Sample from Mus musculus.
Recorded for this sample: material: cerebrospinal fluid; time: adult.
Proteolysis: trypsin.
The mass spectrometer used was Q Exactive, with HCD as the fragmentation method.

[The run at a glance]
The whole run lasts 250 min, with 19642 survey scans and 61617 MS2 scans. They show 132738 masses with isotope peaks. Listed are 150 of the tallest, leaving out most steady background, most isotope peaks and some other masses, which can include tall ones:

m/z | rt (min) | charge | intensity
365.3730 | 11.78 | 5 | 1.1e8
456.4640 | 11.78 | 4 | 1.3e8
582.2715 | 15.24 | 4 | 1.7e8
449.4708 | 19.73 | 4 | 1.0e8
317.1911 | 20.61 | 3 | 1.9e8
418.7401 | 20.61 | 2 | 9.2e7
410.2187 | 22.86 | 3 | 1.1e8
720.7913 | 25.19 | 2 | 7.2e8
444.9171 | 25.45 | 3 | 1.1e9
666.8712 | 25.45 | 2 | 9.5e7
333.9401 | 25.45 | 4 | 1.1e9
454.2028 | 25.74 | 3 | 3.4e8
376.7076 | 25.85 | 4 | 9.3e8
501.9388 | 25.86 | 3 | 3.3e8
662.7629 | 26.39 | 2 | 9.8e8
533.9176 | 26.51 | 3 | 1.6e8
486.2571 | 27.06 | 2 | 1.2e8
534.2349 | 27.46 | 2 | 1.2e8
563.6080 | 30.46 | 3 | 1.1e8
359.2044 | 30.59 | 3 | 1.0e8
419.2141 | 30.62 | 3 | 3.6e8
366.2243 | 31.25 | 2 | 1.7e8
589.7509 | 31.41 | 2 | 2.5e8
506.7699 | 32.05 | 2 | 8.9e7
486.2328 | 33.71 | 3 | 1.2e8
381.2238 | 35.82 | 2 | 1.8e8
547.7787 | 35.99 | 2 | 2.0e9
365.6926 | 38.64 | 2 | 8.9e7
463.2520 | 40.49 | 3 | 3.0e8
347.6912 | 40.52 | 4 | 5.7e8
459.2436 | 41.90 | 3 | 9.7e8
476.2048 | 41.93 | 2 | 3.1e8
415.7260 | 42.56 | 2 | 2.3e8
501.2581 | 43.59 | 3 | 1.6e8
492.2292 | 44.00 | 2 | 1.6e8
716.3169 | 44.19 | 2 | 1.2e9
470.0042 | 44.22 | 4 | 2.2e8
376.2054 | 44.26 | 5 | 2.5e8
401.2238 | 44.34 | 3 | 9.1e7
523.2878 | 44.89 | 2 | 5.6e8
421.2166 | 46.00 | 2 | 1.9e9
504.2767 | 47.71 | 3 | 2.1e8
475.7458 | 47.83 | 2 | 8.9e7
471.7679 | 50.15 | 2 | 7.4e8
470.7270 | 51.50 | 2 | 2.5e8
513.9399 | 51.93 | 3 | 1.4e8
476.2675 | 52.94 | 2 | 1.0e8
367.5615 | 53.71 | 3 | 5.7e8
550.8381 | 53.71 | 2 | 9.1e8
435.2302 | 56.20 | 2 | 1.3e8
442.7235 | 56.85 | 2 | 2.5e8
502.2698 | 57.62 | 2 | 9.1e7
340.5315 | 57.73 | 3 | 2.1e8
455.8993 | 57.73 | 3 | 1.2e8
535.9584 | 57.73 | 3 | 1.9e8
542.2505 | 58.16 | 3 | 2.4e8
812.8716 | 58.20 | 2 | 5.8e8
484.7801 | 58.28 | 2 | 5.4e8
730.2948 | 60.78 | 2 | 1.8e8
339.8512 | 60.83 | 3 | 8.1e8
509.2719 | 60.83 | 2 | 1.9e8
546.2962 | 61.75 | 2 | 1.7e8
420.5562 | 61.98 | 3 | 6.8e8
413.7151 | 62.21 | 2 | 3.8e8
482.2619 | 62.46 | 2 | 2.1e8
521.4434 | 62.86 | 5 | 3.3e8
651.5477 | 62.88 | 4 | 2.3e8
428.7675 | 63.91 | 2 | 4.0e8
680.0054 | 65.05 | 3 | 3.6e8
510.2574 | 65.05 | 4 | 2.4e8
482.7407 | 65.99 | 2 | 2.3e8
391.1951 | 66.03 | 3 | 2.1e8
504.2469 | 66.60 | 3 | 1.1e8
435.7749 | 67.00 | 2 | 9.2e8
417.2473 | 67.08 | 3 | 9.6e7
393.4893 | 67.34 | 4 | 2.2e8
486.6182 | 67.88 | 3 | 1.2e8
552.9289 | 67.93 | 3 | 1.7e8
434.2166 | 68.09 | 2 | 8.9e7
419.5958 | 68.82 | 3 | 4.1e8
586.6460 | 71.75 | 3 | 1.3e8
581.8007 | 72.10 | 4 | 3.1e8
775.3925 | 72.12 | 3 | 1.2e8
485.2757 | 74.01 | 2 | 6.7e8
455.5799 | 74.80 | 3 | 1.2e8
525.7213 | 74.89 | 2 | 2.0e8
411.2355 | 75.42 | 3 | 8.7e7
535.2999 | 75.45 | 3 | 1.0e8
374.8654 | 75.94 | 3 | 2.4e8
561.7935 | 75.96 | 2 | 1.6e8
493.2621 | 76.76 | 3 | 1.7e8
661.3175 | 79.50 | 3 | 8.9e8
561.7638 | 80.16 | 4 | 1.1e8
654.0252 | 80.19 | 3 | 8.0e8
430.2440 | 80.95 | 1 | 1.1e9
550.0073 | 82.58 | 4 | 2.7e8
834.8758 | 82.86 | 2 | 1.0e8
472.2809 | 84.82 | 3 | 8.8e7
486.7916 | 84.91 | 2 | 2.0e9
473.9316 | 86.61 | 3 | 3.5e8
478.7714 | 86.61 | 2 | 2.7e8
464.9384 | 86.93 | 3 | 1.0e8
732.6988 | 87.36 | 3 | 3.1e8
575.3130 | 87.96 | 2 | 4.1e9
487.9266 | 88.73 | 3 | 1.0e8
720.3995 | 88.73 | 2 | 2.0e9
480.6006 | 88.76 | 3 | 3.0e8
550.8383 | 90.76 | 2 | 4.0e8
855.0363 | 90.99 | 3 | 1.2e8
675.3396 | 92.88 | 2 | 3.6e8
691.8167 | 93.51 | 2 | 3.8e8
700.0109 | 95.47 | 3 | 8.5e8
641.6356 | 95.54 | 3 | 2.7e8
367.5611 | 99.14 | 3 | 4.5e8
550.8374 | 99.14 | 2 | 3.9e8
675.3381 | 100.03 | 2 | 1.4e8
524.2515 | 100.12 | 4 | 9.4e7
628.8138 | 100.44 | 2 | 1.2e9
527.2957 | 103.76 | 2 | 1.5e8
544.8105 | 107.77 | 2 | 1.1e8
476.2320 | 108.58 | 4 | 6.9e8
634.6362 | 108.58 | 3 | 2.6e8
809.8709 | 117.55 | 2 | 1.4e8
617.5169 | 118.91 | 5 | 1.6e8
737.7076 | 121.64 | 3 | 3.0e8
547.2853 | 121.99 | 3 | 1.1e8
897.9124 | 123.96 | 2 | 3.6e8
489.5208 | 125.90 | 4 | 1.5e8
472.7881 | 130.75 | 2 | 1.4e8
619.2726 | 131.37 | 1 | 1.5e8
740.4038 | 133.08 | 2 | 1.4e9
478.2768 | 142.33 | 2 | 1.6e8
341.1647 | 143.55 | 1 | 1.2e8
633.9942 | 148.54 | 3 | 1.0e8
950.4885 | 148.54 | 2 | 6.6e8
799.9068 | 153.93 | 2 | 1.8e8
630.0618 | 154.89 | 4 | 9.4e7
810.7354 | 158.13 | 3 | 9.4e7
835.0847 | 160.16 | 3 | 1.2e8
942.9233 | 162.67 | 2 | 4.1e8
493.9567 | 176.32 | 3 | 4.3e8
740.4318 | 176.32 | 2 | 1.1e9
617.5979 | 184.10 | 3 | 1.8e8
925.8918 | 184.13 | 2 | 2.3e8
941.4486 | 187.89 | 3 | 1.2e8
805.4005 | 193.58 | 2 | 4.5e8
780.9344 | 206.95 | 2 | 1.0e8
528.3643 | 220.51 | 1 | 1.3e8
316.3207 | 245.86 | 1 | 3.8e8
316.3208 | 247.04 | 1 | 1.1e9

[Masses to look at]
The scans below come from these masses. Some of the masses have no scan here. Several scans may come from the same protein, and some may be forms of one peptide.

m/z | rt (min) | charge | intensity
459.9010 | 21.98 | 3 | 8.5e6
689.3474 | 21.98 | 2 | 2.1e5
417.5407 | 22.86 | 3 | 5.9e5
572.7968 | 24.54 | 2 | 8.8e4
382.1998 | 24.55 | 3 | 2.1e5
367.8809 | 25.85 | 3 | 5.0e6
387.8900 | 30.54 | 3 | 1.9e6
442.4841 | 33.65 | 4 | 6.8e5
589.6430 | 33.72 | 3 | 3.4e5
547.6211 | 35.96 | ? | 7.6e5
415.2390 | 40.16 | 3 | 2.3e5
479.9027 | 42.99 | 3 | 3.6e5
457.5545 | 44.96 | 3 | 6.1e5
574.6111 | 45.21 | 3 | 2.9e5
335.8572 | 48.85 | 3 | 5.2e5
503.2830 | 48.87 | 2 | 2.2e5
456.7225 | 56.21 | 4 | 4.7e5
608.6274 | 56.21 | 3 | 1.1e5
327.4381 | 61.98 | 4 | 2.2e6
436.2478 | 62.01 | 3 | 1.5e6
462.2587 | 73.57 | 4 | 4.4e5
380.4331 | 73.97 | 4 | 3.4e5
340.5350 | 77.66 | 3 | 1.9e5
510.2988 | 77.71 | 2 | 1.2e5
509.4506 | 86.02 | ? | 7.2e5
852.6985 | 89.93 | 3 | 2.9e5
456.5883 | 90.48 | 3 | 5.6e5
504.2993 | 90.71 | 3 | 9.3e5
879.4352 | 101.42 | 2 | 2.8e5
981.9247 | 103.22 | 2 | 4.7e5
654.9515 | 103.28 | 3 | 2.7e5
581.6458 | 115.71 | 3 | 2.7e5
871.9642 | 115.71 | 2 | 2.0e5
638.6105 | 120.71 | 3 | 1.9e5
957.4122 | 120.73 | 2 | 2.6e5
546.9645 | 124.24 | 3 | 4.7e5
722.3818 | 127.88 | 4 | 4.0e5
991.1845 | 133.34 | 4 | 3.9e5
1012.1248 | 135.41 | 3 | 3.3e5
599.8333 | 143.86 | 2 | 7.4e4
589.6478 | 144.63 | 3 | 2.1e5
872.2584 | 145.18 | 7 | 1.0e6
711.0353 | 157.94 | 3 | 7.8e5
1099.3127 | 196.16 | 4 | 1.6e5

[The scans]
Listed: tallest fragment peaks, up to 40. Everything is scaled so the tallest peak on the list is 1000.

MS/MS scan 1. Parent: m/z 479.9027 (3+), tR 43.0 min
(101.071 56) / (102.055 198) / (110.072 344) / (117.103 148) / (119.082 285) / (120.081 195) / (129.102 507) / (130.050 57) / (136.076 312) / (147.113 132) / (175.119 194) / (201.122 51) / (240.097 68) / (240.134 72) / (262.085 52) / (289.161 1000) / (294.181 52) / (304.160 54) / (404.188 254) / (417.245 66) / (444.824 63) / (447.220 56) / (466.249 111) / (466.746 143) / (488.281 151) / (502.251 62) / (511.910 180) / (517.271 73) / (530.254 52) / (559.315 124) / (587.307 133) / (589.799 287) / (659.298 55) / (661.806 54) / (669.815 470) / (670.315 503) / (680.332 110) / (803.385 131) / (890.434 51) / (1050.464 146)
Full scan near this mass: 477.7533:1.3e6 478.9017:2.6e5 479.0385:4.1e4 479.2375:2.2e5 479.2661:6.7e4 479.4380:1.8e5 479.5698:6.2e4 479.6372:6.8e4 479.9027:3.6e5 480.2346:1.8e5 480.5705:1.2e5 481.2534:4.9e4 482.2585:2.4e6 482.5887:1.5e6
Ions assigned:
ion	m/z
y1	175.119
y2	289.161
y3	404.188
y4	517.271
y5	680.332
y9²⁺	589.799
y10²⁺	669.815
b4	530.254
y7-H2O	890.434
imm E	102.055
imm Y	136.076
y10²⁺ isotope	670.315
Plausible peptides: {"VC[Carbamidomethyl]NRVEYLN[Deamidated]NR": "95%"}
Source protein: Plasminogen (Plg, P20918)

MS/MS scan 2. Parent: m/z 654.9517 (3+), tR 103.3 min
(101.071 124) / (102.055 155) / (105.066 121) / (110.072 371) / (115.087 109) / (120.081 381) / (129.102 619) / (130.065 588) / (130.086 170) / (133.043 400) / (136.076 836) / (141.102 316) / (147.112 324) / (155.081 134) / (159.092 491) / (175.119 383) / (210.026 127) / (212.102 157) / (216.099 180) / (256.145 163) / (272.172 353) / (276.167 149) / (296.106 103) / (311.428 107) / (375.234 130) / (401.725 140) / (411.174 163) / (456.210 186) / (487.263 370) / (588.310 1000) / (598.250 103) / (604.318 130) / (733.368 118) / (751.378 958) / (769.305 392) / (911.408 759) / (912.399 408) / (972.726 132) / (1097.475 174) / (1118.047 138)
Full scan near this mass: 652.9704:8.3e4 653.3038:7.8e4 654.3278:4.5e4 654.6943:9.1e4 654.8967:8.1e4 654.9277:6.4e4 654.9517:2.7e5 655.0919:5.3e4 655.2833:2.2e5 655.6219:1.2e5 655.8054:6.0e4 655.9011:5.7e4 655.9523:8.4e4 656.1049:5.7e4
Ions assigned:
ion	m/z
y1	175.119
y2	272.172
y4	487.263
y5	588.310
y6	751.378
y7	911.408
y7²⁺	456.210
y8	1097.475
b2	212.102
b6	598.250
b8	769.305
y6-H2O	733.368
internal-GP	155.081
internal-TN	216.099
imm C(cam)	133.043
imm Y	136.076
imm W	159.092
Plausible peptides: {"NPDGDVNGPWC[Carbamidomethyl]YTTNPR": "99%"}
Source protein: Plasminogen (Plg, P20918)

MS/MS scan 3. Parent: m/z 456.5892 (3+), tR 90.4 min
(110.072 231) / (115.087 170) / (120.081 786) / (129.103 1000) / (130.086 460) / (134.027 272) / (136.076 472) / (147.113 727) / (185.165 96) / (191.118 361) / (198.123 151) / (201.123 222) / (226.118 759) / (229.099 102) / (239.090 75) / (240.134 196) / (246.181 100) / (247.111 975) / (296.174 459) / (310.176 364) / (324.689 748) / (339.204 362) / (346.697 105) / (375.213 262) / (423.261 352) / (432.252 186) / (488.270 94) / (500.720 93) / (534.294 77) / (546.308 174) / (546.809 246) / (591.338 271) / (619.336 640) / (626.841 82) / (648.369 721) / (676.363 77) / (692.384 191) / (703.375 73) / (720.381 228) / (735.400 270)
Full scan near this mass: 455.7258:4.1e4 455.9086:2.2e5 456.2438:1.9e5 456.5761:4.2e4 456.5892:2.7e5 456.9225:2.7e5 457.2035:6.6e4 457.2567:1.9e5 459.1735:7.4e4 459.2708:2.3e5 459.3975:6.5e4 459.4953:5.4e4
Ions assigned:
ion	m/z
y1	147.113
y2	310.176
y3	423.261
y5	648.369
y5²⁺	324.689
b3	375.213
b5	619.336
b6	720.381
y1-H2O	129.103
y1-NH3	130.086
y4-NH3	534.294
y8-H2O²⁺	488.270
a2	191.118
a5	591.338
a6	692.384
internal-PQ-CO	198.123
internal-PQ	226.118
internal-PQI	339.204
imm F	120.081
imm Y	136.076
Plausible peptides: {"AFRPFTPQIYK": "99%"}
Source protein: Lipopolysaccharide-binding protein (Lbp, Q61805)

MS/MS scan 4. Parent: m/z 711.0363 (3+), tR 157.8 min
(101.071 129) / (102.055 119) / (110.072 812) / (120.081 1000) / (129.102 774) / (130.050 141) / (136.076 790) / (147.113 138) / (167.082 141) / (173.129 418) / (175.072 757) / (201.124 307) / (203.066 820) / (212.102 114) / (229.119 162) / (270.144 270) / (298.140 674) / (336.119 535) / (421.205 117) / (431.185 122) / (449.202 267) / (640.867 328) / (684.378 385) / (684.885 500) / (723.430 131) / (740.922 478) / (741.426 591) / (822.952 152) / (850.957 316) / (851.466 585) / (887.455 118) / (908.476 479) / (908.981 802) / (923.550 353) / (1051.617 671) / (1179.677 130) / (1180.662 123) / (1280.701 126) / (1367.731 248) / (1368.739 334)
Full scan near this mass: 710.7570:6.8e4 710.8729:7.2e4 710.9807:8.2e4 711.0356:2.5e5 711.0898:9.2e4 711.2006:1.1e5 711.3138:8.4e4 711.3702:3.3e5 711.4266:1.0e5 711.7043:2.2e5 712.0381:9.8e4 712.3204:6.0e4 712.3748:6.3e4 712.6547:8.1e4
Ions assigned:
ion	m/z
y1	147.113
y6	723.430
y8	923.550
y10	1051.617
y11	1179.677
y12	1280.701
y12²⁺	640.867
y13	1367.731
y13²⁺	684.378
y14²⁺	740.922
y16²⁺	850.957
y17²⁺	908.476
b2	203.066
b4	431.185
y1-H2O	129.102
b3-H2O	298.140
a2	175.072
internal-SL-CO	173.129
internal-SL	201.124
internal-LD	229.119
internal-DGY	336.119
internal-GYIS	421.205
internal-LDGY	449.202
imm Q	101.071
imm F	120.081
imm Y	136.076
y13²⁺ isotope	684.885
y14²⁺ isotope	741.426
y16²⁺ isotope	851.466
y17²⁺ isotope	908.981
y13 isotope	1368.739
Plausible peptides: {"DSLDGYISTQGASLFSLTKK": "99%"}
Source protein: Plasminogen (Plg, P20918)

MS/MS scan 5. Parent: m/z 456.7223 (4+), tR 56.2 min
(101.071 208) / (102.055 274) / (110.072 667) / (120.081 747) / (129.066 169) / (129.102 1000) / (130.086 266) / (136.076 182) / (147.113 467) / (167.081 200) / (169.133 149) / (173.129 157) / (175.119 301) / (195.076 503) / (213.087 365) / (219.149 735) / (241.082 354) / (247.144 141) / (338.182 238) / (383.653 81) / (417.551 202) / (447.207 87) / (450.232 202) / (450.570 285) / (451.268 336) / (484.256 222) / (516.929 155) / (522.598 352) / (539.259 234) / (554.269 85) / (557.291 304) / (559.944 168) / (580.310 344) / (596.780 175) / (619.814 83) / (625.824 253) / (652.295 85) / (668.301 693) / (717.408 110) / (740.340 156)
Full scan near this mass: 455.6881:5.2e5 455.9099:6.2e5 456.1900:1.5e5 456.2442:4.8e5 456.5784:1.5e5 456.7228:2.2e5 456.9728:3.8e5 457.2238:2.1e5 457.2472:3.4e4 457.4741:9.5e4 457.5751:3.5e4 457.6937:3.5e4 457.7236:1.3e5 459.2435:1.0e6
Ions assigned:
ion	m/z
y1	147.113
y9²⁺	557.291
y10²⁺	625.824
y10³⁺	417.551
y12³⁺	484.256
y13³⁺	522.598
b11²⁺	668.301
y1-H2O	129.102
y1-NH3	130.086
b2-H2O	241.082
a1	102.055
internal-SLH	338.182
imm Q	101.071
imm H	110.072
Plausible peptides: {"EEDSLHWQRPGDVQK": "85%", "none of these": "15%"}
Source protein: Pregnancy zone protein (Pzp, Q61838)

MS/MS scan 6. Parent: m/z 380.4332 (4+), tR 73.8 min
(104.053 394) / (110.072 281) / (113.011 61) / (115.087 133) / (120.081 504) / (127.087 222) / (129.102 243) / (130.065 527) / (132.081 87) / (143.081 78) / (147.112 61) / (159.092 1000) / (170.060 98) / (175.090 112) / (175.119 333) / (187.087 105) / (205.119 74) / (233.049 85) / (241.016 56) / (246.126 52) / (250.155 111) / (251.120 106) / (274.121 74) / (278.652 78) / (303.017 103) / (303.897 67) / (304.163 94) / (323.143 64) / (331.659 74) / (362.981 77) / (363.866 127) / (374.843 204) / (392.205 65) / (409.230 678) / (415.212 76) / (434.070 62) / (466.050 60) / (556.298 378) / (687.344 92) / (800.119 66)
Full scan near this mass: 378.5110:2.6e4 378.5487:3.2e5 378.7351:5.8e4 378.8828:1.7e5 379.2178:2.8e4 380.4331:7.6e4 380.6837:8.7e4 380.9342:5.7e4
Ions assigned:
ion	m/z
y1	175.119
y3	409.230
y3²⁺	205.119
y4	556.298
y4²⁺	278.652
y5	687.344
y7²⁺	415.212
y3-NH3	392.205
internal-AA-CO	115.087
internal-AA	143.081
internal-SW	274.121
imm M	104.053
imm H	110.072
imm F	120.081
imm W	159.092
Plausible peptides: {"KC[Carbamidomethyl]QSWAAMFPHR": "90%"}
Source protein: Plasminogen (Plg, P20918)

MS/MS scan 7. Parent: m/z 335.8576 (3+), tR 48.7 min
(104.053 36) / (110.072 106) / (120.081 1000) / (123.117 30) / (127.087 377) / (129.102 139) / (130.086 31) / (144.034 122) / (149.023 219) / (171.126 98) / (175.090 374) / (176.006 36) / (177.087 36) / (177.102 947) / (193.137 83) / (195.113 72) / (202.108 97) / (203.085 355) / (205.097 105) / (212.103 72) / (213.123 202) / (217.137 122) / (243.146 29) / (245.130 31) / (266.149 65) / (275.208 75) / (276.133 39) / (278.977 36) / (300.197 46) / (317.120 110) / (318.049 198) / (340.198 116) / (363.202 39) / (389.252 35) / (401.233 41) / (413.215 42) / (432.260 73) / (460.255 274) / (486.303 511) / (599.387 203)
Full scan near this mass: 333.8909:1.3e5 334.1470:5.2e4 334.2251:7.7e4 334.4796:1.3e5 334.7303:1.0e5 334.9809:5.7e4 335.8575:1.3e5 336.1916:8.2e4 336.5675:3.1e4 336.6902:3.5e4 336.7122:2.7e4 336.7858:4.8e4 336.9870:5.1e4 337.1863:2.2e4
Ions assigned:
ion	m/z
y2	275.208
y3	389.252
y4	486.303
y5	599.387
y5²⁺	300.197
y7²⁺	401.233
b2	205.097
b3	276.133
y1-H2O	129.102
y1-NH3	130.086
a2	177.102
internal-AM-CO	175.090
internal-AM	203.085
internal-PN	212.103
internal-ML-CO	217.137
internal-NK	243.146
internal-ML	245.130
internal-PNK	340.198
imm M	104.053
imm F	120.081
Plausible peptides: {"GFAMLPNKK": "99%"}
Source protein: Vitamin K-dependent protein S (Pros1, Q08761)

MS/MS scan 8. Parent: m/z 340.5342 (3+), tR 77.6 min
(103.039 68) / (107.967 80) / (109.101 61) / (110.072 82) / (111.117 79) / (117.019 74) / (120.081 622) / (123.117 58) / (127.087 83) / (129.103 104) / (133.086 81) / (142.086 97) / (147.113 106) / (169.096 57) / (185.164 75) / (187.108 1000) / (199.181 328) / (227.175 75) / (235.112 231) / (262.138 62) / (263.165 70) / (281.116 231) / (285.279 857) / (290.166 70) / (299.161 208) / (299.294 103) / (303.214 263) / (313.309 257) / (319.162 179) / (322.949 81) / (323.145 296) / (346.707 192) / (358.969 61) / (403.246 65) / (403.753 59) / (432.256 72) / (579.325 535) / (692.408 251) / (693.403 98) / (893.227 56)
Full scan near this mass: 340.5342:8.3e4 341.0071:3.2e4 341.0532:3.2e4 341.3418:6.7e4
Ions assigned:
ion	m/z
y2	303.214
y3	432.256
y4	579.325
y4²⁺	290.166
y5	692.408
y5²⁺	346.707
y6²⁺	403.246
a2	187.108
internal-IL-CO	199.181
internal-IL	227.175
imm F	120.081
Plausible peptides: {"DVILFEKR": "99%"}
Source protein: Plasminogen (Plg, P20918)

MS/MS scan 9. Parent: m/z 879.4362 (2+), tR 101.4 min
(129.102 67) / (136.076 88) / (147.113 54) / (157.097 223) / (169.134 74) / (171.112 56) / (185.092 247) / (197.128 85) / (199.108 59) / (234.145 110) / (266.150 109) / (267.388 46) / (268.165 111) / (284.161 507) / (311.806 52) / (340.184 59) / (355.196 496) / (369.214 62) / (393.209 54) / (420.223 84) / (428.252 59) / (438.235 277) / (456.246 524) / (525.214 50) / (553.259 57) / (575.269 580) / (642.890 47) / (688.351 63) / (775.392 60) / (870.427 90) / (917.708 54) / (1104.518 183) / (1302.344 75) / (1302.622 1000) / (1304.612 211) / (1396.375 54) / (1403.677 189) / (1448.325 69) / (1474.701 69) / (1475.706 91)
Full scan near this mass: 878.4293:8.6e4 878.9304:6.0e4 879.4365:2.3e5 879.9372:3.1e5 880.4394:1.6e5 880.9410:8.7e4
Ions assigned:
ion	m/z
y1	147.113
y2	234.145
y5	575.269
y6	688.351
y7	775.392
y10	1104.518
y12	1302.622
y13	1403.677
y14	1474.701
b2	185.092
b3	284.161
b4	355.196
b5	456.246
y1-H2O	129.102
b3-H2O	266.150
b5-H2O	438.235
a2	157.097
a5	428.252
parent-H2O²⁺	870.427
internal-PV-CO	169.134
internal-VA	171.112
internal-PV	197.128
internal-TP	199.108
internal-PVA	268.165
internal-LPE	340.184
internal-PVAT	369.214
y14 isotope	1475.706
Plausible peptides: {"SPVATPTPTMSLPEDSK": "99%"}
Source protein: Lipopolysaccharide-binding protein (Lbp, Q61805)

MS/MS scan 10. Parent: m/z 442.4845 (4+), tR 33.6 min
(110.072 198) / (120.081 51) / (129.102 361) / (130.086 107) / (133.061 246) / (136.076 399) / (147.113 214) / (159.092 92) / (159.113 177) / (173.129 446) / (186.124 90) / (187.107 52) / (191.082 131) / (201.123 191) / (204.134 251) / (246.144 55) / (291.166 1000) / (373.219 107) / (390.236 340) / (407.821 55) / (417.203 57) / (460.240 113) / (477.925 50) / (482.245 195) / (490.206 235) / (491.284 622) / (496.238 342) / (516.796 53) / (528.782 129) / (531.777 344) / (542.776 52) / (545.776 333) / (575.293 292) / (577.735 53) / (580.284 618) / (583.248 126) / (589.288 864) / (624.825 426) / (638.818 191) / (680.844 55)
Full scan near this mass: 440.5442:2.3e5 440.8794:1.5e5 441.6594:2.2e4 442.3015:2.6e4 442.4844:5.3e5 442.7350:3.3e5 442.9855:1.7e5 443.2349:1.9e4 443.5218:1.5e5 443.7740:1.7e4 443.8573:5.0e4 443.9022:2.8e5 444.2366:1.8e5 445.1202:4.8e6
Ions assigned:
ion	m/z
y1	147.113
y2	204.134
y3	291.166
y4	390.236
y5	491.284
y5²⁺	246.144
b7²⁺	417.203
b9²⁺	496.238
b10²⁺	545.776
b11²⁺	589.288
b12²⁺	638.818
y1-H2O	129.102
y1-NH3	130.086
y2-H2O	186.124
y2-NH3	187.107
b11-H2O²⁺	580.284
b13-NH3²⁺	680.844
internal-TV-CO	173.129
internal-TV	201.123
imm Y	136.076
Plausible peptides: {"GRGENYRGTVSVTVSGK": "99%"}
Source protein: Plasminogen (Plg, P20918)

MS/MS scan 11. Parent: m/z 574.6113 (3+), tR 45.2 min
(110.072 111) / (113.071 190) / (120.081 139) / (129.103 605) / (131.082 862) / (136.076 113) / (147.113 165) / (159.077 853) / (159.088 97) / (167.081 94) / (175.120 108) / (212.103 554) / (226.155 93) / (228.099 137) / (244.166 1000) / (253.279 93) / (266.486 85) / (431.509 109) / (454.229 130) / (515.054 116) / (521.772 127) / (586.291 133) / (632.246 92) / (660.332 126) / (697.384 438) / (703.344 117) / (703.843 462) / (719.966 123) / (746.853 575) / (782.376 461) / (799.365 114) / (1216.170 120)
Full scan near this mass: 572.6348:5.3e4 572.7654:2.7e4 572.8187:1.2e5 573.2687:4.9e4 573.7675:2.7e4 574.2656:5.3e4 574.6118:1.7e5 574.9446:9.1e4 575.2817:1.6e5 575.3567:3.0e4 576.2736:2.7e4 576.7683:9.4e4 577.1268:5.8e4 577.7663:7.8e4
Ions assigned:
ion	m/z
y1	147.113
y2	244.166
y6	697.384
y9²⁺	521.772
y10²⁺	586.291
y12²⁺	703.344
y13²⁺	746.853
y14²⁺	782.376
b2	159.077
y1-H2O	129.103
y2-H2O	226.155
b3-H2O	212.103
a2	131.082
internal-PQVE	454.229
imm F	120.081
Plausible peptides: {"ASASSFEC[Carbamidomethyl]GKPQVEPK": "99%"}
Source protein: Plasminogen (Plg, P20918)

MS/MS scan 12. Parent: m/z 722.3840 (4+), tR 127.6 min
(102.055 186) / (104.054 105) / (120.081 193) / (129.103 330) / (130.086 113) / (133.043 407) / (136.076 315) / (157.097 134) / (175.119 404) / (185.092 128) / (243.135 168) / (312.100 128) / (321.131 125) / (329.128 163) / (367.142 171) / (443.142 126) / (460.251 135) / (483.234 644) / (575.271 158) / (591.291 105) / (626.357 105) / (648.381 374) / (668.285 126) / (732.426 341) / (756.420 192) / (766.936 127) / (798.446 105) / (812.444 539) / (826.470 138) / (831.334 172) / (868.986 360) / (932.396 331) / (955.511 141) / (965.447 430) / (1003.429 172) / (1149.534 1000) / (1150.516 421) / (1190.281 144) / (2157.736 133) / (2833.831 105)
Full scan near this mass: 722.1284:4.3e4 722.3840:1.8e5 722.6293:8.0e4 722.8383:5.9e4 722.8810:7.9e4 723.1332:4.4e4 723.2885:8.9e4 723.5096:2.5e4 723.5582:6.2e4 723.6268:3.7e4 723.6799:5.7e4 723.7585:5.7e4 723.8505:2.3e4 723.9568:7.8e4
Ions assigned:
ion	m/z
y1	175.119
y4	460.251
y5	591.291
y8	965.447
y8²⁺	483.234
y10	1149.534
y10²⁺	575.271
b6	626.357
b9	955.511
b12²⁺	648.381
b14²⁺	732.426
b15²⁺	812.444
b16²⁺	868.986
internal-PS-CO	157.097
internal-PS	185.092
internal-PAC[Carbamidomethyl]	329.128
imm M	104.054
imm C(cam)	133.043
imm Y	136.076
Plausible peptides: {"LSRPATITDKVIPAC[Carbamidomethyl]LPSPNYMVADR via the M+1 peak": "90%"}
Source protein: Plasminogen (Plg, P20918)

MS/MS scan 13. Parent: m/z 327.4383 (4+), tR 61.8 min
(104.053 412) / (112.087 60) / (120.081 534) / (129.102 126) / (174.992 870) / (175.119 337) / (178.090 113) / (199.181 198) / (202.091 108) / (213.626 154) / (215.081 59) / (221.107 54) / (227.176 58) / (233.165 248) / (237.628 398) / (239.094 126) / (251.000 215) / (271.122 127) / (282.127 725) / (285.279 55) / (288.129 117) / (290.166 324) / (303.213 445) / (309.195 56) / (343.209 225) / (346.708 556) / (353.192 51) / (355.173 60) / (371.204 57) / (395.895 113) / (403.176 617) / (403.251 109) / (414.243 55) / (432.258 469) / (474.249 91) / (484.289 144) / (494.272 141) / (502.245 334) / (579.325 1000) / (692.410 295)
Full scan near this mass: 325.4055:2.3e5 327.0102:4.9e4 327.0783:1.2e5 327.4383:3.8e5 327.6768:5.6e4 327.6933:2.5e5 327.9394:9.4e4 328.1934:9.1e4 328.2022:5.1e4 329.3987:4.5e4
Relative to scan 8, this peptide measures about 287.14 Da heavier. The peaks in common include scan 8's y2, y3, y4, y4²⁺, y5, y5²⁺ and y6²⁺.
Ions assigned:
ion	m/z
y1	175.119
y2	303.213
y3	432.258
y4	579.325
y4²⁺	290.166
y5	692.410
y5²⁺	346.708
y6²⁺	403.251
b3	403.176
b3²⁺	202.091
b4	502.245
y3-H2O	414.243
b2-NH3	271.122
a4	474.249
internal-IL-CO	199.181
internal-IL	227.176
internal-RDV	371.204
internal-RDVI	484.289
imm M	104.053
imm R-NH3	112.087
imm F	120.081
Plausible peptides: {"MRDVILFEKR": "99%"}
Source protein: Plasminogen (Plg, P20918)

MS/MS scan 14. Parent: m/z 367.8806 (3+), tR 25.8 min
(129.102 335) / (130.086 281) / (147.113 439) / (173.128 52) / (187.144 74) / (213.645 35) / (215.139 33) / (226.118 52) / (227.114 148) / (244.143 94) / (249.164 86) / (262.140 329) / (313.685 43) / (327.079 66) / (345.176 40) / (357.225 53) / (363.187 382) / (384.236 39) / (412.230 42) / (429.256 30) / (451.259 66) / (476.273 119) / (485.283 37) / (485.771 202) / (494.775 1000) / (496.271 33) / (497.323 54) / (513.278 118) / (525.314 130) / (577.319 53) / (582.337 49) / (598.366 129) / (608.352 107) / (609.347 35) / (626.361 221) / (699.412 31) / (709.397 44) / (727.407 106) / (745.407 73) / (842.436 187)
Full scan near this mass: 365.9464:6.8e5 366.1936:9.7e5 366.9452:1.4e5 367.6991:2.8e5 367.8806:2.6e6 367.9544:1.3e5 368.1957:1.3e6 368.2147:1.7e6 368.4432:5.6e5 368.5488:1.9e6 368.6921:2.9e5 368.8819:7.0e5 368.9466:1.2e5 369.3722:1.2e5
Ions assigned:
ion	m/z
y1	147.113
y2	262.140
y3	363.187
y4	476.273
y5	577.319
y7	745.407
y8²⁺	451.259
y9²⁺	494.775
b3	357.225
b5	525.314
b6	626.361
b6²⁺	313.685
y1-H2O	129.102
y1-NH3	130.086
y3-H2O	345.176
y9-H2O²⁺	485.771
b6-H2O	608.352
a2	173.128
a5	497.323
a6	598.366
internal-TI-CO	187.144
internal-TI	215.139
internal-SR	244.143
internal-SRPA	412.230
Plausible peptides: {"LSRPATITDK": "99%"}
Source protein: Plasminogen (Plg, P20918)

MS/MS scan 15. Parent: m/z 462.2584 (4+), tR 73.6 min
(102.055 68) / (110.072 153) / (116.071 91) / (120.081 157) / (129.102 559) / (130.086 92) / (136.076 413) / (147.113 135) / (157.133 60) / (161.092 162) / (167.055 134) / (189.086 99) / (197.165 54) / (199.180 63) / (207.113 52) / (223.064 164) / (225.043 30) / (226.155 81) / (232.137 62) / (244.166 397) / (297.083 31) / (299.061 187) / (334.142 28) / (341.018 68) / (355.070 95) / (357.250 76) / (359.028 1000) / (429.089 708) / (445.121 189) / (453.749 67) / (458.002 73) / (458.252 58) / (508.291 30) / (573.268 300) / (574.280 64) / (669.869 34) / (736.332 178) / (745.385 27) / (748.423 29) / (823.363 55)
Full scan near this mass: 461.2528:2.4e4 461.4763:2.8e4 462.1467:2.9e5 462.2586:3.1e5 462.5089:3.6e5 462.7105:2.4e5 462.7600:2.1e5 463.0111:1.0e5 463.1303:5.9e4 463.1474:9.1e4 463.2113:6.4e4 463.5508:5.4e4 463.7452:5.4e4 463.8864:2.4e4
Ions assigned:
ion	m/z
y1	147.113
y2	244.166
y3	357.250
y6	748.423
y11²⁺	669.869
b4	508.291
b12²⁺	745.385
y1-H2O	129.102
y1-NH3	130.086
y2-H2O	226.155
parent-NH3⁴⁺	458.002
imm E	102.055
imm H	110.072
imm F	120.081
imm Y	136.076
parent-NH3⁴⁺ isotope	458.252
Plausible peptides: {"KIEHSFEVKEYVLPK": "90%"}
Source protein: Pregnancy zone protein (Pzp, Q61838)

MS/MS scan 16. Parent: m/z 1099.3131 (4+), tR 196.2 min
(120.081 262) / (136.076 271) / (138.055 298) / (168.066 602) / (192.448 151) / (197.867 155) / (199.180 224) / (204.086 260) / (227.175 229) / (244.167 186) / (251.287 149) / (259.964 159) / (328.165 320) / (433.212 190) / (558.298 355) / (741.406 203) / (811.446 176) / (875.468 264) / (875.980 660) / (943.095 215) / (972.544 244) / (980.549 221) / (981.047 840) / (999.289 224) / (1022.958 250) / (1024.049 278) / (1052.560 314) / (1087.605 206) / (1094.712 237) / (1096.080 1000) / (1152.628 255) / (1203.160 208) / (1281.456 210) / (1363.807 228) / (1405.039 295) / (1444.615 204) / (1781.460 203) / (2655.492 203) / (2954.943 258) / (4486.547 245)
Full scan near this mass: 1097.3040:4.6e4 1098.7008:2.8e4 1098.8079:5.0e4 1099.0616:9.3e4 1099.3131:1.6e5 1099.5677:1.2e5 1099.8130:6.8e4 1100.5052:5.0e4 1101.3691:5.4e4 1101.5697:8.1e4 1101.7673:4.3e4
Ions assigned:
ion	m/z
y5	558.298
y15²⁺	875.468
y17²⁺	980.549
y18²⁺	1024.049
y19²⁺	1052.560
y20²⁺	1096.080
y21²⁺	1152.628
y22²⁺	1203.160
b2	227.175
b7	741.406
a2	199.180
imm F	120.081
imm Y	136.076
y17²⁺ isotope	981.047
Plausible peptides: {"LLTDQAVDKDSFYC[Carbamidomethyl]SPFTISGSPLPYTFITVEIKGPTQR via the M+2 peak": "90%"}
Source protein: Pregnancy zone protein (Pzp, Q61838)

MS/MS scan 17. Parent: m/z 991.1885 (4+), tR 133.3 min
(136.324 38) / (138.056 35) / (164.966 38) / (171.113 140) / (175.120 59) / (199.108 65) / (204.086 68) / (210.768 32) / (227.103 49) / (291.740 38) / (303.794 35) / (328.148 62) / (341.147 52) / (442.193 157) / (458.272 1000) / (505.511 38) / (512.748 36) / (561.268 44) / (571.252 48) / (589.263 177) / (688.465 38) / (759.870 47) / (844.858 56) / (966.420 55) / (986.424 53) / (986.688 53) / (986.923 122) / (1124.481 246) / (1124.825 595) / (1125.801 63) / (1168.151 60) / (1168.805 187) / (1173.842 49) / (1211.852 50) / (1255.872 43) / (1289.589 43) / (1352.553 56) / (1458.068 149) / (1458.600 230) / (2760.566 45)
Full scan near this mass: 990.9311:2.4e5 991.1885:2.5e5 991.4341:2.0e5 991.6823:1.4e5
Ions assigned:
ion	m/z
y1	175.120
y4	458.272
y14³⁺	561.268
y29³⁺	1124.481
b2	199.108
b3	328.148
b4	442.193
b5	589.263
b30³⁺	1168.151
b5-H2O	571.252
a2	171.113
parent-NH3⁴⁺	986.424
internal-PE	227.103
internal-PEN	341.147
y29³⁺ isotope	1124.825
Plausible peptides: {"TPENFPDAGLEMNYC[Carbamidomethyl]RNPDGDKGPWC[Carbamidomethyl]YTTDPSVR via the M+2 peak": "55%", "none of these": "45%"}
Source protein: Plasminogen (Plg, P20918), if the peptide is right

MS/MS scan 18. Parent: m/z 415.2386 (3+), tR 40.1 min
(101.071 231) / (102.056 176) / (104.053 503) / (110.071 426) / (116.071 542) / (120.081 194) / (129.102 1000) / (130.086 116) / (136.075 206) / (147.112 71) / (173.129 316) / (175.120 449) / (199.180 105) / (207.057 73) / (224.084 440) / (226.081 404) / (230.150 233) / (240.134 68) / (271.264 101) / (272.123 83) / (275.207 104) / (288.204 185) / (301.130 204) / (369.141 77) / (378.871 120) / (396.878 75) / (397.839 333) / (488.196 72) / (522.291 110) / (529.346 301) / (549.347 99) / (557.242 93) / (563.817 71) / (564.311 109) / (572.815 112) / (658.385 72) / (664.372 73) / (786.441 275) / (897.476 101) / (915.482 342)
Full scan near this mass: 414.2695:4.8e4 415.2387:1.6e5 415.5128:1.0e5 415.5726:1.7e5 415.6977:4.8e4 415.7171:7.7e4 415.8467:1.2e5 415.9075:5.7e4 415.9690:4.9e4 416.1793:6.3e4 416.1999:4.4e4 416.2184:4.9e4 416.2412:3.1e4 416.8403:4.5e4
Ions assigned:
ion	m/z
y1	175.120
y2	288.204
y4	529.346
y5	658.385
y7	786.441
y8	915.482
y9²⁺	522.291
y10²⁺	572.815
y8-H2O	897.476
y10-H2O²⁺	563.817
y10-NH3²⁺	564.311
a2	173.129
imm Q	101.071
imm E	102.056
Plausible peptides: {"VTKEGAELQLR": "99%"}
Source protein: Lysosomal alpha-glucosidase (Gaa, P70699)

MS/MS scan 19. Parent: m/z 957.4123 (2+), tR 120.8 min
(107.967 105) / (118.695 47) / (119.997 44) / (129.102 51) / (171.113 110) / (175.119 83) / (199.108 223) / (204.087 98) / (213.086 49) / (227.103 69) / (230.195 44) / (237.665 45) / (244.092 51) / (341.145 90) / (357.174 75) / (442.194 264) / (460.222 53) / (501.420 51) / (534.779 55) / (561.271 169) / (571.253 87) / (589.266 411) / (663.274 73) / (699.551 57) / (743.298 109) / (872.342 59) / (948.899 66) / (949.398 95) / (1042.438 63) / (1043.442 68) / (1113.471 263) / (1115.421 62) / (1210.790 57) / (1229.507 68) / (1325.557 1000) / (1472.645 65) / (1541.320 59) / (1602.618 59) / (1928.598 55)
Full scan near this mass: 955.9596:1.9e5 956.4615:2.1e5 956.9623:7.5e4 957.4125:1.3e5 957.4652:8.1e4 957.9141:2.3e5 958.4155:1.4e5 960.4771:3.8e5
Ions assigned:
ion	m/z
y1	175.119
y5	743.298
y6	872.342
y8	1042.438
y9	1113.471
y11	1325.557
y11²⁺	663.274
y12	1472.645
b2	199.108
b4	442.194
b5	589.266
b5-H2O	571.253
a2	171.113
a5	561.271
parent-NH3²⁺	948.899
internal-PD	213.086
internal-PE	227.103
internal-EN	244.092
internal-PEN	341.145
internal-DAGL	357.174
parent-NH3²⁺ isotope	949.398
y8 isotope	1043.442
Plausible peptides: {"TPENFPDAGLEMNYC[Carbamidomethyl]R": "99%"}
Source protein: Plasminogen (Plg, P20918)

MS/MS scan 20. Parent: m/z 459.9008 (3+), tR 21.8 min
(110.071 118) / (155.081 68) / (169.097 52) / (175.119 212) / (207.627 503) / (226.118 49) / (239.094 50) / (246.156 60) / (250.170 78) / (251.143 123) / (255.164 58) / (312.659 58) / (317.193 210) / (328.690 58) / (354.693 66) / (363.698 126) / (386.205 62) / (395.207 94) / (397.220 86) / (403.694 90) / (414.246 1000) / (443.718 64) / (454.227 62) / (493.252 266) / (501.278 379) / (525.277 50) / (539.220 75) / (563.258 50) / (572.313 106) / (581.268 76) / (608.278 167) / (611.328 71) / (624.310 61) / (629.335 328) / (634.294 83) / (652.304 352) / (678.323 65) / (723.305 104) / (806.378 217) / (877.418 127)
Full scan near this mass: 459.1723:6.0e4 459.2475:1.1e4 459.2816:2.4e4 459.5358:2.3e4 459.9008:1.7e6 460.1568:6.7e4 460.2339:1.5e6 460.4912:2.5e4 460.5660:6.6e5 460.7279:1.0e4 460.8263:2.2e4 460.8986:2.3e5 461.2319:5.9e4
Ions assigned:
ion	m/z
y1	175.119
y2	246.156
y3	317.193
y4	414.246
y4²⁺	207.627
y5	501.278
y5²⁺	251.143
y6	572.313
y7	629.335
y8²⁺	363.698
b6	581.268
b7	652.304
b9	806.378
b9²⁺	403.694
b10	877.418
y4-NH3	397.220
y7-H2O	611.328
y8-H2O²⁺	354.693
b6-H2O	563.258
b7-H2O	634.294
a7	624.310
parent-NH3³⁺	454.227
internal-PG	155.081
internal-AP	169.097
internal-APG	226.118
imm H	110.071
Plausible peptides: {"LGTHGDAPGASPAAR": "99%"}
Source protein: Sortilin-related receptor (Sorl1, O88307)

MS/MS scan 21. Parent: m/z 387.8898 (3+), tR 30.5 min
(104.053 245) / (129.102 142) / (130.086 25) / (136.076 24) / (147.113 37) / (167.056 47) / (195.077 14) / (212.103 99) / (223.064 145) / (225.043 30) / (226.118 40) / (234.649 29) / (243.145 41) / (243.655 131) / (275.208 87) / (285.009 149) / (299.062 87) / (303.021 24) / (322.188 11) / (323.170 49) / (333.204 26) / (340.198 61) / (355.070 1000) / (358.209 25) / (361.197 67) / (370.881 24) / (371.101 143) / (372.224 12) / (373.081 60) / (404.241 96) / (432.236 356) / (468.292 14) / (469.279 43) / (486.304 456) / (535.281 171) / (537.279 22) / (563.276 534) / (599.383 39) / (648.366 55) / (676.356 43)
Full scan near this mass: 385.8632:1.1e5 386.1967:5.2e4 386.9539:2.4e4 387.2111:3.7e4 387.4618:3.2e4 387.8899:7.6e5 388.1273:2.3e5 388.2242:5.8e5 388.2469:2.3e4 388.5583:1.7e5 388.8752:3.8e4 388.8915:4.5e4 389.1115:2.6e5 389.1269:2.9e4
Compared with scan 7, this peptide measures about 156.10 Da heavier. Recurring here: scan 7's y2, y4 and y5. Moved by the same mass: scan 7's b2 to 361.197 (b3 here), b3 to 432.236 (b4 here).
Ions assigned:
ion	m/z
y1	147.113
y2	275.208
y4	486.304
y4²⁺	243.655
y5	599.383
b3	361.197
b4	432.236
b5	563.276
b6	676.356
y1-H2O	129.102
y1-NH3	130.086
y3-NH3	372.224
y4-H2O	468.292
y4-NH3	469.279
a3	333.204
a4	404.241
a5	535.281
a6	648.366
internal-PN	212.103
internal-NK	243.145
internal-PNK	340.198
imm M	104.053
Plausible peptides: {"RGFAMLPNKK": "99%"}
Source protein: Vitamin K-dependent protein S (Pros1, Q08761)

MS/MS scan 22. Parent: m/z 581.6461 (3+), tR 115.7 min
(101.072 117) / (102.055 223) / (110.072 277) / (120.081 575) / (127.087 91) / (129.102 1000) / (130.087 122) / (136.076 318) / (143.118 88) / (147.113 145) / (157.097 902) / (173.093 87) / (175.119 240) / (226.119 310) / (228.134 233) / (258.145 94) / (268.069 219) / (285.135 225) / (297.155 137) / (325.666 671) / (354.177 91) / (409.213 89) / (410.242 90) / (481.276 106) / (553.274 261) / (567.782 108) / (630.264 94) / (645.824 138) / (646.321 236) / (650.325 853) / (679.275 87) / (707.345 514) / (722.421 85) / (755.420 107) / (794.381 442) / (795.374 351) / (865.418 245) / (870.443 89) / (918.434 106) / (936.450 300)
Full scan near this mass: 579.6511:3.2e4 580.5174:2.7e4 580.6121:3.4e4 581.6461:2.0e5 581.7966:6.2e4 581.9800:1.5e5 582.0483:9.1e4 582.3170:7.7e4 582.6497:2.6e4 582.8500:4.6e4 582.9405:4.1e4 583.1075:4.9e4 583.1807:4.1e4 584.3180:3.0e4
Ions assigned:
ion	m/z
y1	175.119
y5	553.274
y6	650.325
y6²⁺	325.666
y7	707.345
y7²⁺	354.177
y8	794.381
y9	865.418
y10	936.450
b2	157.097
b3	228.134
y10-H2O	918.434
a2	129.102
internal-PQ	226.119
internal-APQ	297.155
internal-PQAL	410.242
internal-PQALA	481.276
imm Q	101.072
imm F	120.081
Plausible peptides: {"GVAPQALAVAASGPGSSFR": "99%"}
Source protein: Pregnancy zone protein (Pzp, Q61838)

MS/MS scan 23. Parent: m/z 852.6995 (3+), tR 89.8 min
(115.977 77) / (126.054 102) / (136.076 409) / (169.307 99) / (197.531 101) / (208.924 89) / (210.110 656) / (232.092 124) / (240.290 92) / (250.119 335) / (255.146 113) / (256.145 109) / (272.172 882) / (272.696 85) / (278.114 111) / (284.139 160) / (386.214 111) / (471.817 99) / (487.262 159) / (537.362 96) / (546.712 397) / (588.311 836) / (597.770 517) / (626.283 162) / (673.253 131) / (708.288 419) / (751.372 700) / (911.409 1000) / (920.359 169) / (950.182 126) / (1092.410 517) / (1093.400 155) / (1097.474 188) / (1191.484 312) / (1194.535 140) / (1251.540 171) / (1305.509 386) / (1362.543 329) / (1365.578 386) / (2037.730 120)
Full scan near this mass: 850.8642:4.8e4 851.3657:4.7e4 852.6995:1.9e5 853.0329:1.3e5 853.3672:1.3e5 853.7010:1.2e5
Against scan 2, this peptide measures about 593.24 Da heavier. Recurring here: that scan's y2, y4, y5, y6, y7 and y8. Shifted by that mass: that scan's b6 to 1191.484 (b10 here), b8 to 1362.543 (b12 here).
Ions assigned:
ion	m/z
y2	272.172
y3	386.214
y4	487.262
y5	588.311
y6	751.372
y7	911.409
y8	1097.474
y9	1194.535
y9²⁺	597.770
y10	1251.540
y10²⁺	626.283
y11	1365.578
b2	278.114
b5	708.288
b7	920.359
b9	1092.410
b9²⁺	546.712
b10	1191.484
b11	1305.509
b12	1362.543
y2-NH3	255.146
b12-NH3²⁺	673.253
a2	250.119
internal-PW-CO	256.145
internal-PW	284.139
imm Y	136.076
Plausible peptides: {"NYC[Carbamidomethyl]RNPDGDVNGPWC[Carbamidomethyl]YTTNPR": "99%"}
Source protein: Plasminogen (Plg, P20918)

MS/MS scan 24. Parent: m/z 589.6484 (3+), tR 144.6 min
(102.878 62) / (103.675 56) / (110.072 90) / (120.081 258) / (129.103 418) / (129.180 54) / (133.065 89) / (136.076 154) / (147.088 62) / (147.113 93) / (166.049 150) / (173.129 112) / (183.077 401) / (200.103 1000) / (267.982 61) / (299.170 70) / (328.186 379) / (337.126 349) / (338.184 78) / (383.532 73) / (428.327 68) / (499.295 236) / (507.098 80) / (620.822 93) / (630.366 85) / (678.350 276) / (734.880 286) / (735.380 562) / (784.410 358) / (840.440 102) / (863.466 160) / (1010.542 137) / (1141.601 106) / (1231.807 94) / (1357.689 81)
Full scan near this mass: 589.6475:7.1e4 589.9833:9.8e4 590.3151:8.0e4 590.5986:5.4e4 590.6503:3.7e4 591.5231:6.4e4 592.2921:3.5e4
Ions assigned:
ion	m/z
y5	678.350
y6	735.380
y7	863.466
y8	1010.542
y9	1141.601
y10²⁺	620.822
y12²⁺	734.880
y13²⁺	784.410
b2	200.103
b3	299.170
b2-NH3	183.077
internal-VLD	328.186
imm F	120.081
Plausible peptides: {"AQVLDVMFKGEIFNR": "99%"}
Source protein: Lipopolysaccharide-binding protein (Lbp, Q61805)

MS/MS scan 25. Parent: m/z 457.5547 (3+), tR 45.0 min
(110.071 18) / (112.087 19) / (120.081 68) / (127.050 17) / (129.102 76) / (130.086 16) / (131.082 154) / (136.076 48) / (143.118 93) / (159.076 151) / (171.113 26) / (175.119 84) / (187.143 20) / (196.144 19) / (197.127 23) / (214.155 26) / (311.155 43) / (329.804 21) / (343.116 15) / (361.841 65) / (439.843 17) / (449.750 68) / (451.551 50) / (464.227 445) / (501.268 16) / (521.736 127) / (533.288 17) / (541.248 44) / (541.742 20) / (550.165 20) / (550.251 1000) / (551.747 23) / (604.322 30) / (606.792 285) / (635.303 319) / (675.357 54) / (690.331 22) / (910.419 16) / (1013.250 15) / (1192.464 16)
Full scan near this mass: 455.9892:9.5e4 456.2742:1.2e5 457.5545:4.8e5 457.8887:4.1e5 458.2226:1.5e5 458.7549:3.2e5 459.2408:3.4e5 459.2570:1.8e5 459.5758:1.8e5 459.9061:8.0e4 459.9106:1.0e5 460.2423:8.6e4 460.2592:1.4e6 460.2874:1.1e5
Ions assigned:
ion	m/z
y1	175.119
y8²⁺	464.227
y9²⁺	521.736
y10²⁺	550.251
y11²⁺	606.792
y12²⁺	635.303
b2	159.076
y6-NH3	690.331
y8-NH3	910.419
y10-H2O²⁺	541.248
y10-NH3²⁺	541.742
a2	131.082
parent-H2O³⁺	451.551
internal-GI-CO	143.118
internal-GI	171.113
imm R-NH3	112.087
imm Y	136.076
Plausible peptides: {"TGIGN[Deamidated]GYRGTMSR": "99%"}
Source protein: Plasminogen (Plg, P20918)

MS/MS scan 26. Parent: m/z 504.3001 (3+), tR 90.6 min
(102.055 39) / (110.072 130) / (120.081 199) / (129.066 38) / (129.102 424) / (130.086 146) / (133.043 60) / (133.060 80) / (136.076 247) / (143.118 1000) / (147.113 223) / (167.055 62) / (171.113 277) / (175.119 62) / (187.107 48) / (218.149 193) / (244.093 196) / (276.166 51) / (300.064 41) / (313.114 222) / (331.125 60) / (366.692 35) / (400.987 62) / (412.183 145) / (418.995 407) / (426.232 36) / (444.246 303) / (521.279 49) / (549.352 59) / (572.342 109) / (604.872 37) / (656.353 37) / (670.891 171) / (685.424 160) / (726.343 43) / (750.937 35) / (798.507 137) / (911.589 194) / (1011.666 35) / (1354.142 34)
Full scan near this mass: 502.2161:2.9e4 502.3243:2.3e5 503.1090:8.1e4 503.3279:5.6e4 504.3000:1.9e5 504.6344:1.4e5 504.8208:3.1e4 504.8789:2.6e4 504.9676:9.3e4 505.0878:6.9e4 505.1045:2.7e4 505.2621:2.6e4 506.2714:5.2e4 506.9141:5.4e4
Ions assigned:
ion	m/z
y1	147.113
y2	218.149
y4	444.246
y5	572.342
y6	685.424
y7	798.507
y8	911.589
y10²⁺	549.352
y12²⁺	670.891
b2	171.113
y1-H2O	129.102
y1-NH3	130.086
y4-H2O	426.232
y11-NH3²⁺	604.872
a2	143.118
internal-SV	187.107
internal-DQ	244.093
internal-DQS-H2O	313.114
internal-DQS	331.125
imm E	102.055
Plausible peptides: {"AVDQSVLLLKPEAK": "99%"}
Source protein: Pregnancy zone protein (Pzp, Q61838)

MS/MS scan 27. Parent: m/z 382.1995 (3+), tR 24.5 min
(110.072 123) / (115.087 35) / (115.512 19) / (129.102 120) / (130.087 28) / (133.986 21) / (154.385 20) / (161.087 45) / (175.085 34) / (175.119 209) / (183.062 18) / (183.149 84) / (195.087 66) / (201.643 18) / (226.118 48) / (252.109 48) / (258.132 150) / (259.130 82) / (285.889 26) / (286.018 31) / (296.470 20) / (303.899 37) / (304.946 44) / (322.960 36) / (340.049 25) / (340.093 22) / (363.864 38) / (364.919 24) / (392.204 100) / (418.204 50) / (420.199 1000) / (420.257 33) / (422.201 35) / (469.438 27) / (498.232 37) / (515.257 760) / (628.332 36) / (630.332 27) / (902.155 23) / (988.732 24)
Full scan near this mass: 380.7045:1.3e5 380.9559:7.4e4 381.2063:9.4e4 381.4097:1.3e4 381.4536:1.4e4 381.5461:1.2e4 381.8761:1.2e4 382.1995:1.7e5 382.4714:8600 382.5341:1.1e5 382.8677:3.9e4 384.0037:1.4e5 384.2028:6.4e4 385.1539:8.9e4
Ions assigned:
ion	m/z
y1	175.119
y3	418.204
y4	515.257
y4²⁺	258.132
b2	195.087
b3	252.109
b4²⁺	175.085
b5	420.199
b6²⁺	259.130
b7	630.332
y4-NH3	498.232
a5	392.204
internal-PQ	226.118
imm H	110.072
Plausible peptides: {"HGGPAPLPQDR": "99%"}
Source protein: Sortilin-related receptor (Sorl1, O88307)

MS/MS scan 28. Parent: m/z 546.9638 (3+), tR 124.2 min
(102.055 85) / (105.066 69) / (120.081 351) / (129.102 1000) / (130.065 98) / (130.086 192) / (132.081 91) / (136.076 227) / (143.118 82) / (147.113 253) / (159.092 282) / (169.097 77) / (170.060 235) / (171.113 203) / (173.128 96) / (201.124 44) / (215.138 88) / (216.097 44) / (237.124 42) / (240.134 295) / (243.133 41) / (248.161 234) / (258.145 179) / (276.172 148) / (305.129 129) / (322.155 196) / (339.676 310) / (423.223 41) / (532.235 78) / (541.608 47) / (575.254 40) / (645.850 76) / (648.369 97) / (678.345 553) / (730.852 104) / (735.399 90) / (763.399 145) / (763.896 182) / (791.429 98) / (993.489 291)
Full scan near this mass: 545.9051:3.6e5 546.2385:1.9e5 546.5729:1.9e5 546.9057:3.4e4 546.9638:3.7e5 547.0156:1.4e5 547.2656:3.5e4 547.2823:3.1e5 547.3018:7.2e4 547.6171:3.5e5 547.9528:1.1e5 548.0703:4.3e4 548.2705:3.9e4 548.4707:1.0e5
Ions assigned:
ion	m/z
y1	147.113
y2	248.161
y9	993.489
y14²⁺	763.399
b2	171.113
b3	258.145
y1-H2O	129.102
y1-NH3	130.086
b3-H2O	240.134
a2	143.118
imm F	120.081
y14²⁺ isotope	763.896
Plausible peptides: {"LGSLFKPTDGFLDTK": "90%"}
Source protein: Vitamin K-dependent protein S (Pros1, Q08761)

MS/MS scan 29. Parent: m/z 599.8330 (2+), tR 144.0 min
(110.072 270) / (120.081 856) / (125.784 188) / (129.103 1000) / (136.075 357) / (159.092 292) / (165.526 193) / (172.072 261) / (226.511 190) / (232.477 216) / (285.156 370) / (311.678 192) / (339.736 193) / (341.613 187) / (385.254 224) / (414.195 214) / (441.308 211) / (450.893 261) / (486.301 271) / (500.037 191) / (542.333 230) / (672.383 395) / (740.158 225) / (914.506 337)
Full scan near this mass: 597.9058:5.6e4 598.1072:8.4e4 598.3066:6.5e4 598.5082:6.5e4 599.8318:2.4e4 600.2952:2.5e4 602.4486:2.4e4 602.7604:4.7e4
Ions assigned:
ion	m/z
y3	385.254
y4	486.301
y5	672.383
y7	914.506
b2	172.072
b3	285.156
b4	414.195
imm W	159.092
Plausible peptides: {"NGLELWTPLR": "99%"}
Source protein: Vitamin K-dependent protein S (Pros1, Q08761)

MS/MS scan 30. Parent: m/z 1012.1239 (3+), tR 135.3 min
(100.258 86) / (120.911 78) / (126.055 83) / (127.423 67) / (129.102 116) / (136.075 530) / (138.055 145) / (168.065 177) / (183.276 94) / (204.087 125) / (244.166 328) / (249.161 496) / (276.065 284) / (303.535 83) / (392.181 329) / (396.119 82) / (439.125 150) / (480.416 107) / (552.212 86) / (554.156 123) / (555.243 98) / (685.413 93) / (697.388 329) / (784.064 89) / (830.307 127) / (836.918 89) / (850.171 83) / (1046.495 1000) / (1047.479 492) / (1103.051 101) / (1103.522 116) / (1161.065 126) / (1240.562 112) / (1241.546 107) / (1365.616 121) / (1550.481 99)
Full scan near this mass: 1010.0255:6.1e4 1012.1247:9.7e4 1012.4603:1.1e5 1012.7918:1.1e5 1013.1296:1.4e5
Ions assigned:
ion	m/z
y2	244.166
y6	697.388
y19²⁺	1046.495
y20²⁺	1103.051
y22²⁺	1240.562
b3	392.181
b4	555.243
b6	830.307
y1-H2O	129.102
a2	249.161
internal-C[Carbamidomethyl]D	276.065
internal-DYC[Carbamidomethyl]	439.125
internal-YC[Carbamidomethyl]DI	552.212
internal-DYC[Carbamidomethyl]D	554.156
imm Y	136.075
Plausible peptides: {"LYDYC[Carbamidomethyl]DIPLC[Carbamidomethyl]ASASSFEC[Carbamidomethyl]GKPQVEPK": "60%", "none of these": "40%"}
Source protein: Plasminogen (Plg, P20918), if the peptide is right

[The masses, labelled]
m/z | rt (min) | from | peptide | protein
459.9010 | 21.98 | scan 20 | LGTHGDAPGASPAAR | Sorl1
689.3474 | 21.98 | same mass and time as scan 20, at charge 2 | LGTHGDAPGASPAAR | Sorl1
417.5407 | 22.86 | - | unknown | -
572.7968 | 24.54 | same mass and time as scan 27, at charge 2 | HGGPAPLPQDR | Sorl1
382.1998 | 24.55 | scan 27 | HGGPAPLPQDR | Sorl1
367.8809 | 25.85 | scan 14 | LSRPATITDK | Plg
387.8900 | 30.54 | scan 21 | RGFAMLPNKK | Pros1
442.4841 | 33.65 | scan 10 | GRGENYRGTVSVTVSGK | Plg
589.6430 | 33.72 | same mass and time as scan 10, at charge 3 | GRGENYRGTVSVTVSGK | Plg
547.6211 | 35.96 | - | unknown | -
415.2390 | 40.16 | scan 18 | VTKEGAELQLR | Gaa
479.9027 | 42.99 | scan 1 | VC[Carbamidomethyl]NRVEYLN[Deamidated]NR | Plg
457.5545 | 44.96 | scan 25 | TGIGN[Deamidated]GYRGTMSR | Plg
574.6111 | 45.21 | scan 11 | ASASSFEC[Carbamidomethyl]GKPQVEPK | Plg
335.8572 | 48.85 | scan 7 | GFAMLPNKK | Pros1
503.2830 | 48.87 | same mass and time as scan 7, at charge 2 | GFAMLPNKK | Pros1
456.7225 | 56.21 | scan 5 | EEDSLHWQRPGDVQK | Pzp
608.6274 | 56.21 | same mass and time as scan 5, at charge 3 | EEDSLHWQRPGDVQK | Pzp
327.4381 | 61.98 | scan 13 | MRDVILFEKR | Plg
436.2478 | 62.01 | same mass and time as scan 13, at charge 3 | MRDVILFEKR | Plg
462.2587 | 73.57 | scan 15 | KIEHSFEVKEYVLPK | Pzp
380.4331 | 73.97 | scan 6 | KC[Carbamidomethyl]QSWAAMFPHR | Plg
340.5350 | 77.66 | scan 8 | DVILFEKR | Plg
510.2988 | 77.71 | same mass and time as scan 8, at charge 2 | DVILFEKR | Plg
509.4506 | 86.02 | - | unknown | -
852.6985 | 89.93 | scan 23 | NYC[Carbamidomethyl]RNPDGDVNGPWC[Carbamidomethyl]YTTNPR | Plg
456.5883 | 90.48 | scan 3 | AFRPFTPQIYK | Lbp
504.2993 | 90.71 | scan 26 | AVDQSVLLLKPEAK | Pzp
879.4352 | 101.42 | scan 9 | SPVATPTPTMSLPEDSK | Lbp
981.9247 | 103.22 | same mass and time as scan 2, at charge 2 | NPDGDVNGPWC[Carbamidomethyl]YTTNPR | Plg
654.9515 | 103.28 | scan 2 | NPDGDVNGPWC[Carbamidomethyl]YTTNPR | Plg
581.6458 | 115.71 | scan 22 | GVAPQALAVAASGPGSSFR | Pzp
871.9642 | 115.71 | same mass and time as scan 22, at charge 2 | GVAPQALAVAASGPGSSFR | Pzp
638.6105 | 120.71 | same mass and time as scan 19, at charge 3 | TPENFPDAGLEMNYC[Carbamidomethyl]R | Plg
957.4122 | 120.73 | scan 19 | TPENFPDAGLEMNYC[Carbamidomethyl]R | Plg
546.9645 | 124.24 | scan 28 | LGSLFKPTDGFLDTK | Pros1
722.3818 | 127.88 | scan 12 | LSRPATITDKVIPAC[Carbamidomethyl]LPSPNYMVADR via the M+1 peak | Plg
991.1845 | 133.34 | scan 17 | TPENFPDAGLEMNYC[Carbamidomethyl]RNPDGDKGPWC[Carbamidomethyl]YTTDPSVR via the M+2 peak (uncertain) | Plg, if the peptide is right
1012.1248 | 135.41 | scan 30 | LYDYC[Carbamidomethyl]DIPLC[Carbamidomethyl]ASASSFEC[Carbamidomethyl]GKPQVEPK (uncertain) | Plg, if the peptide is right
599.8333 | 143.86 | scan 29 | NGLELWTPLR | Pros1
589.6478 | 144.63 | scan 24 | AQVLDVMFKGEIFNR | Lbp
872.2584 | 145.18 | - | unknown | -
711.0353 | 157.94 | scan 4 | DSLDGYISTQGASLFSLTKK | Plg
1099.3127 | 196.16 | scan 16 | LLTDQAVDKDSFYC[Carbamidomethyl]SPFTISGSPLPYTFITVEIKGPTQR via the M+2 peak | Pzp

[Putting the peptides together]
- Scans 1, 2, 4, 6, 8, 10, 11, 12, 13, 14, 19, 23 and 25: 13 peptides of Plasminogen (Plg, P20918). These scans cover residues 20-39, 88-97, 105-117, 278-294, 397-408, 412-427, 529-549, 561-576, 673-698 and 730-740 of its 812 residues. Scans 17 and 30 may belong here too.
- Scans 3, 9 and 24: 3 peptides of Lipopolysaccharide-binding protein (Lbp, Q61805). These scans cover residues 240-254, 258-274 and 320-330 of its 481 residues.
- Scans 5, 15, 16, 22 and 26: 5 peptides of Pregnancy zone protein (Pzp, Q61838). These scans cover residues 73-111, 212-226, 598-611, 700-718 and 1189-1203 of its 1495 residues.
- Scans 7, 21, 28 and 29: 4 peptides of Vitamin K-dependent protein S (Pros1, Q08761). These scans cover residues 188-197, 410-424 and 581-590 of its 675 residues.
- Scans 20 and 27: 2 peptides of Sortilin-related receptor (Sorl1, O88307). These scans cover residues 36-46 and 60-74 of its 2215 residues.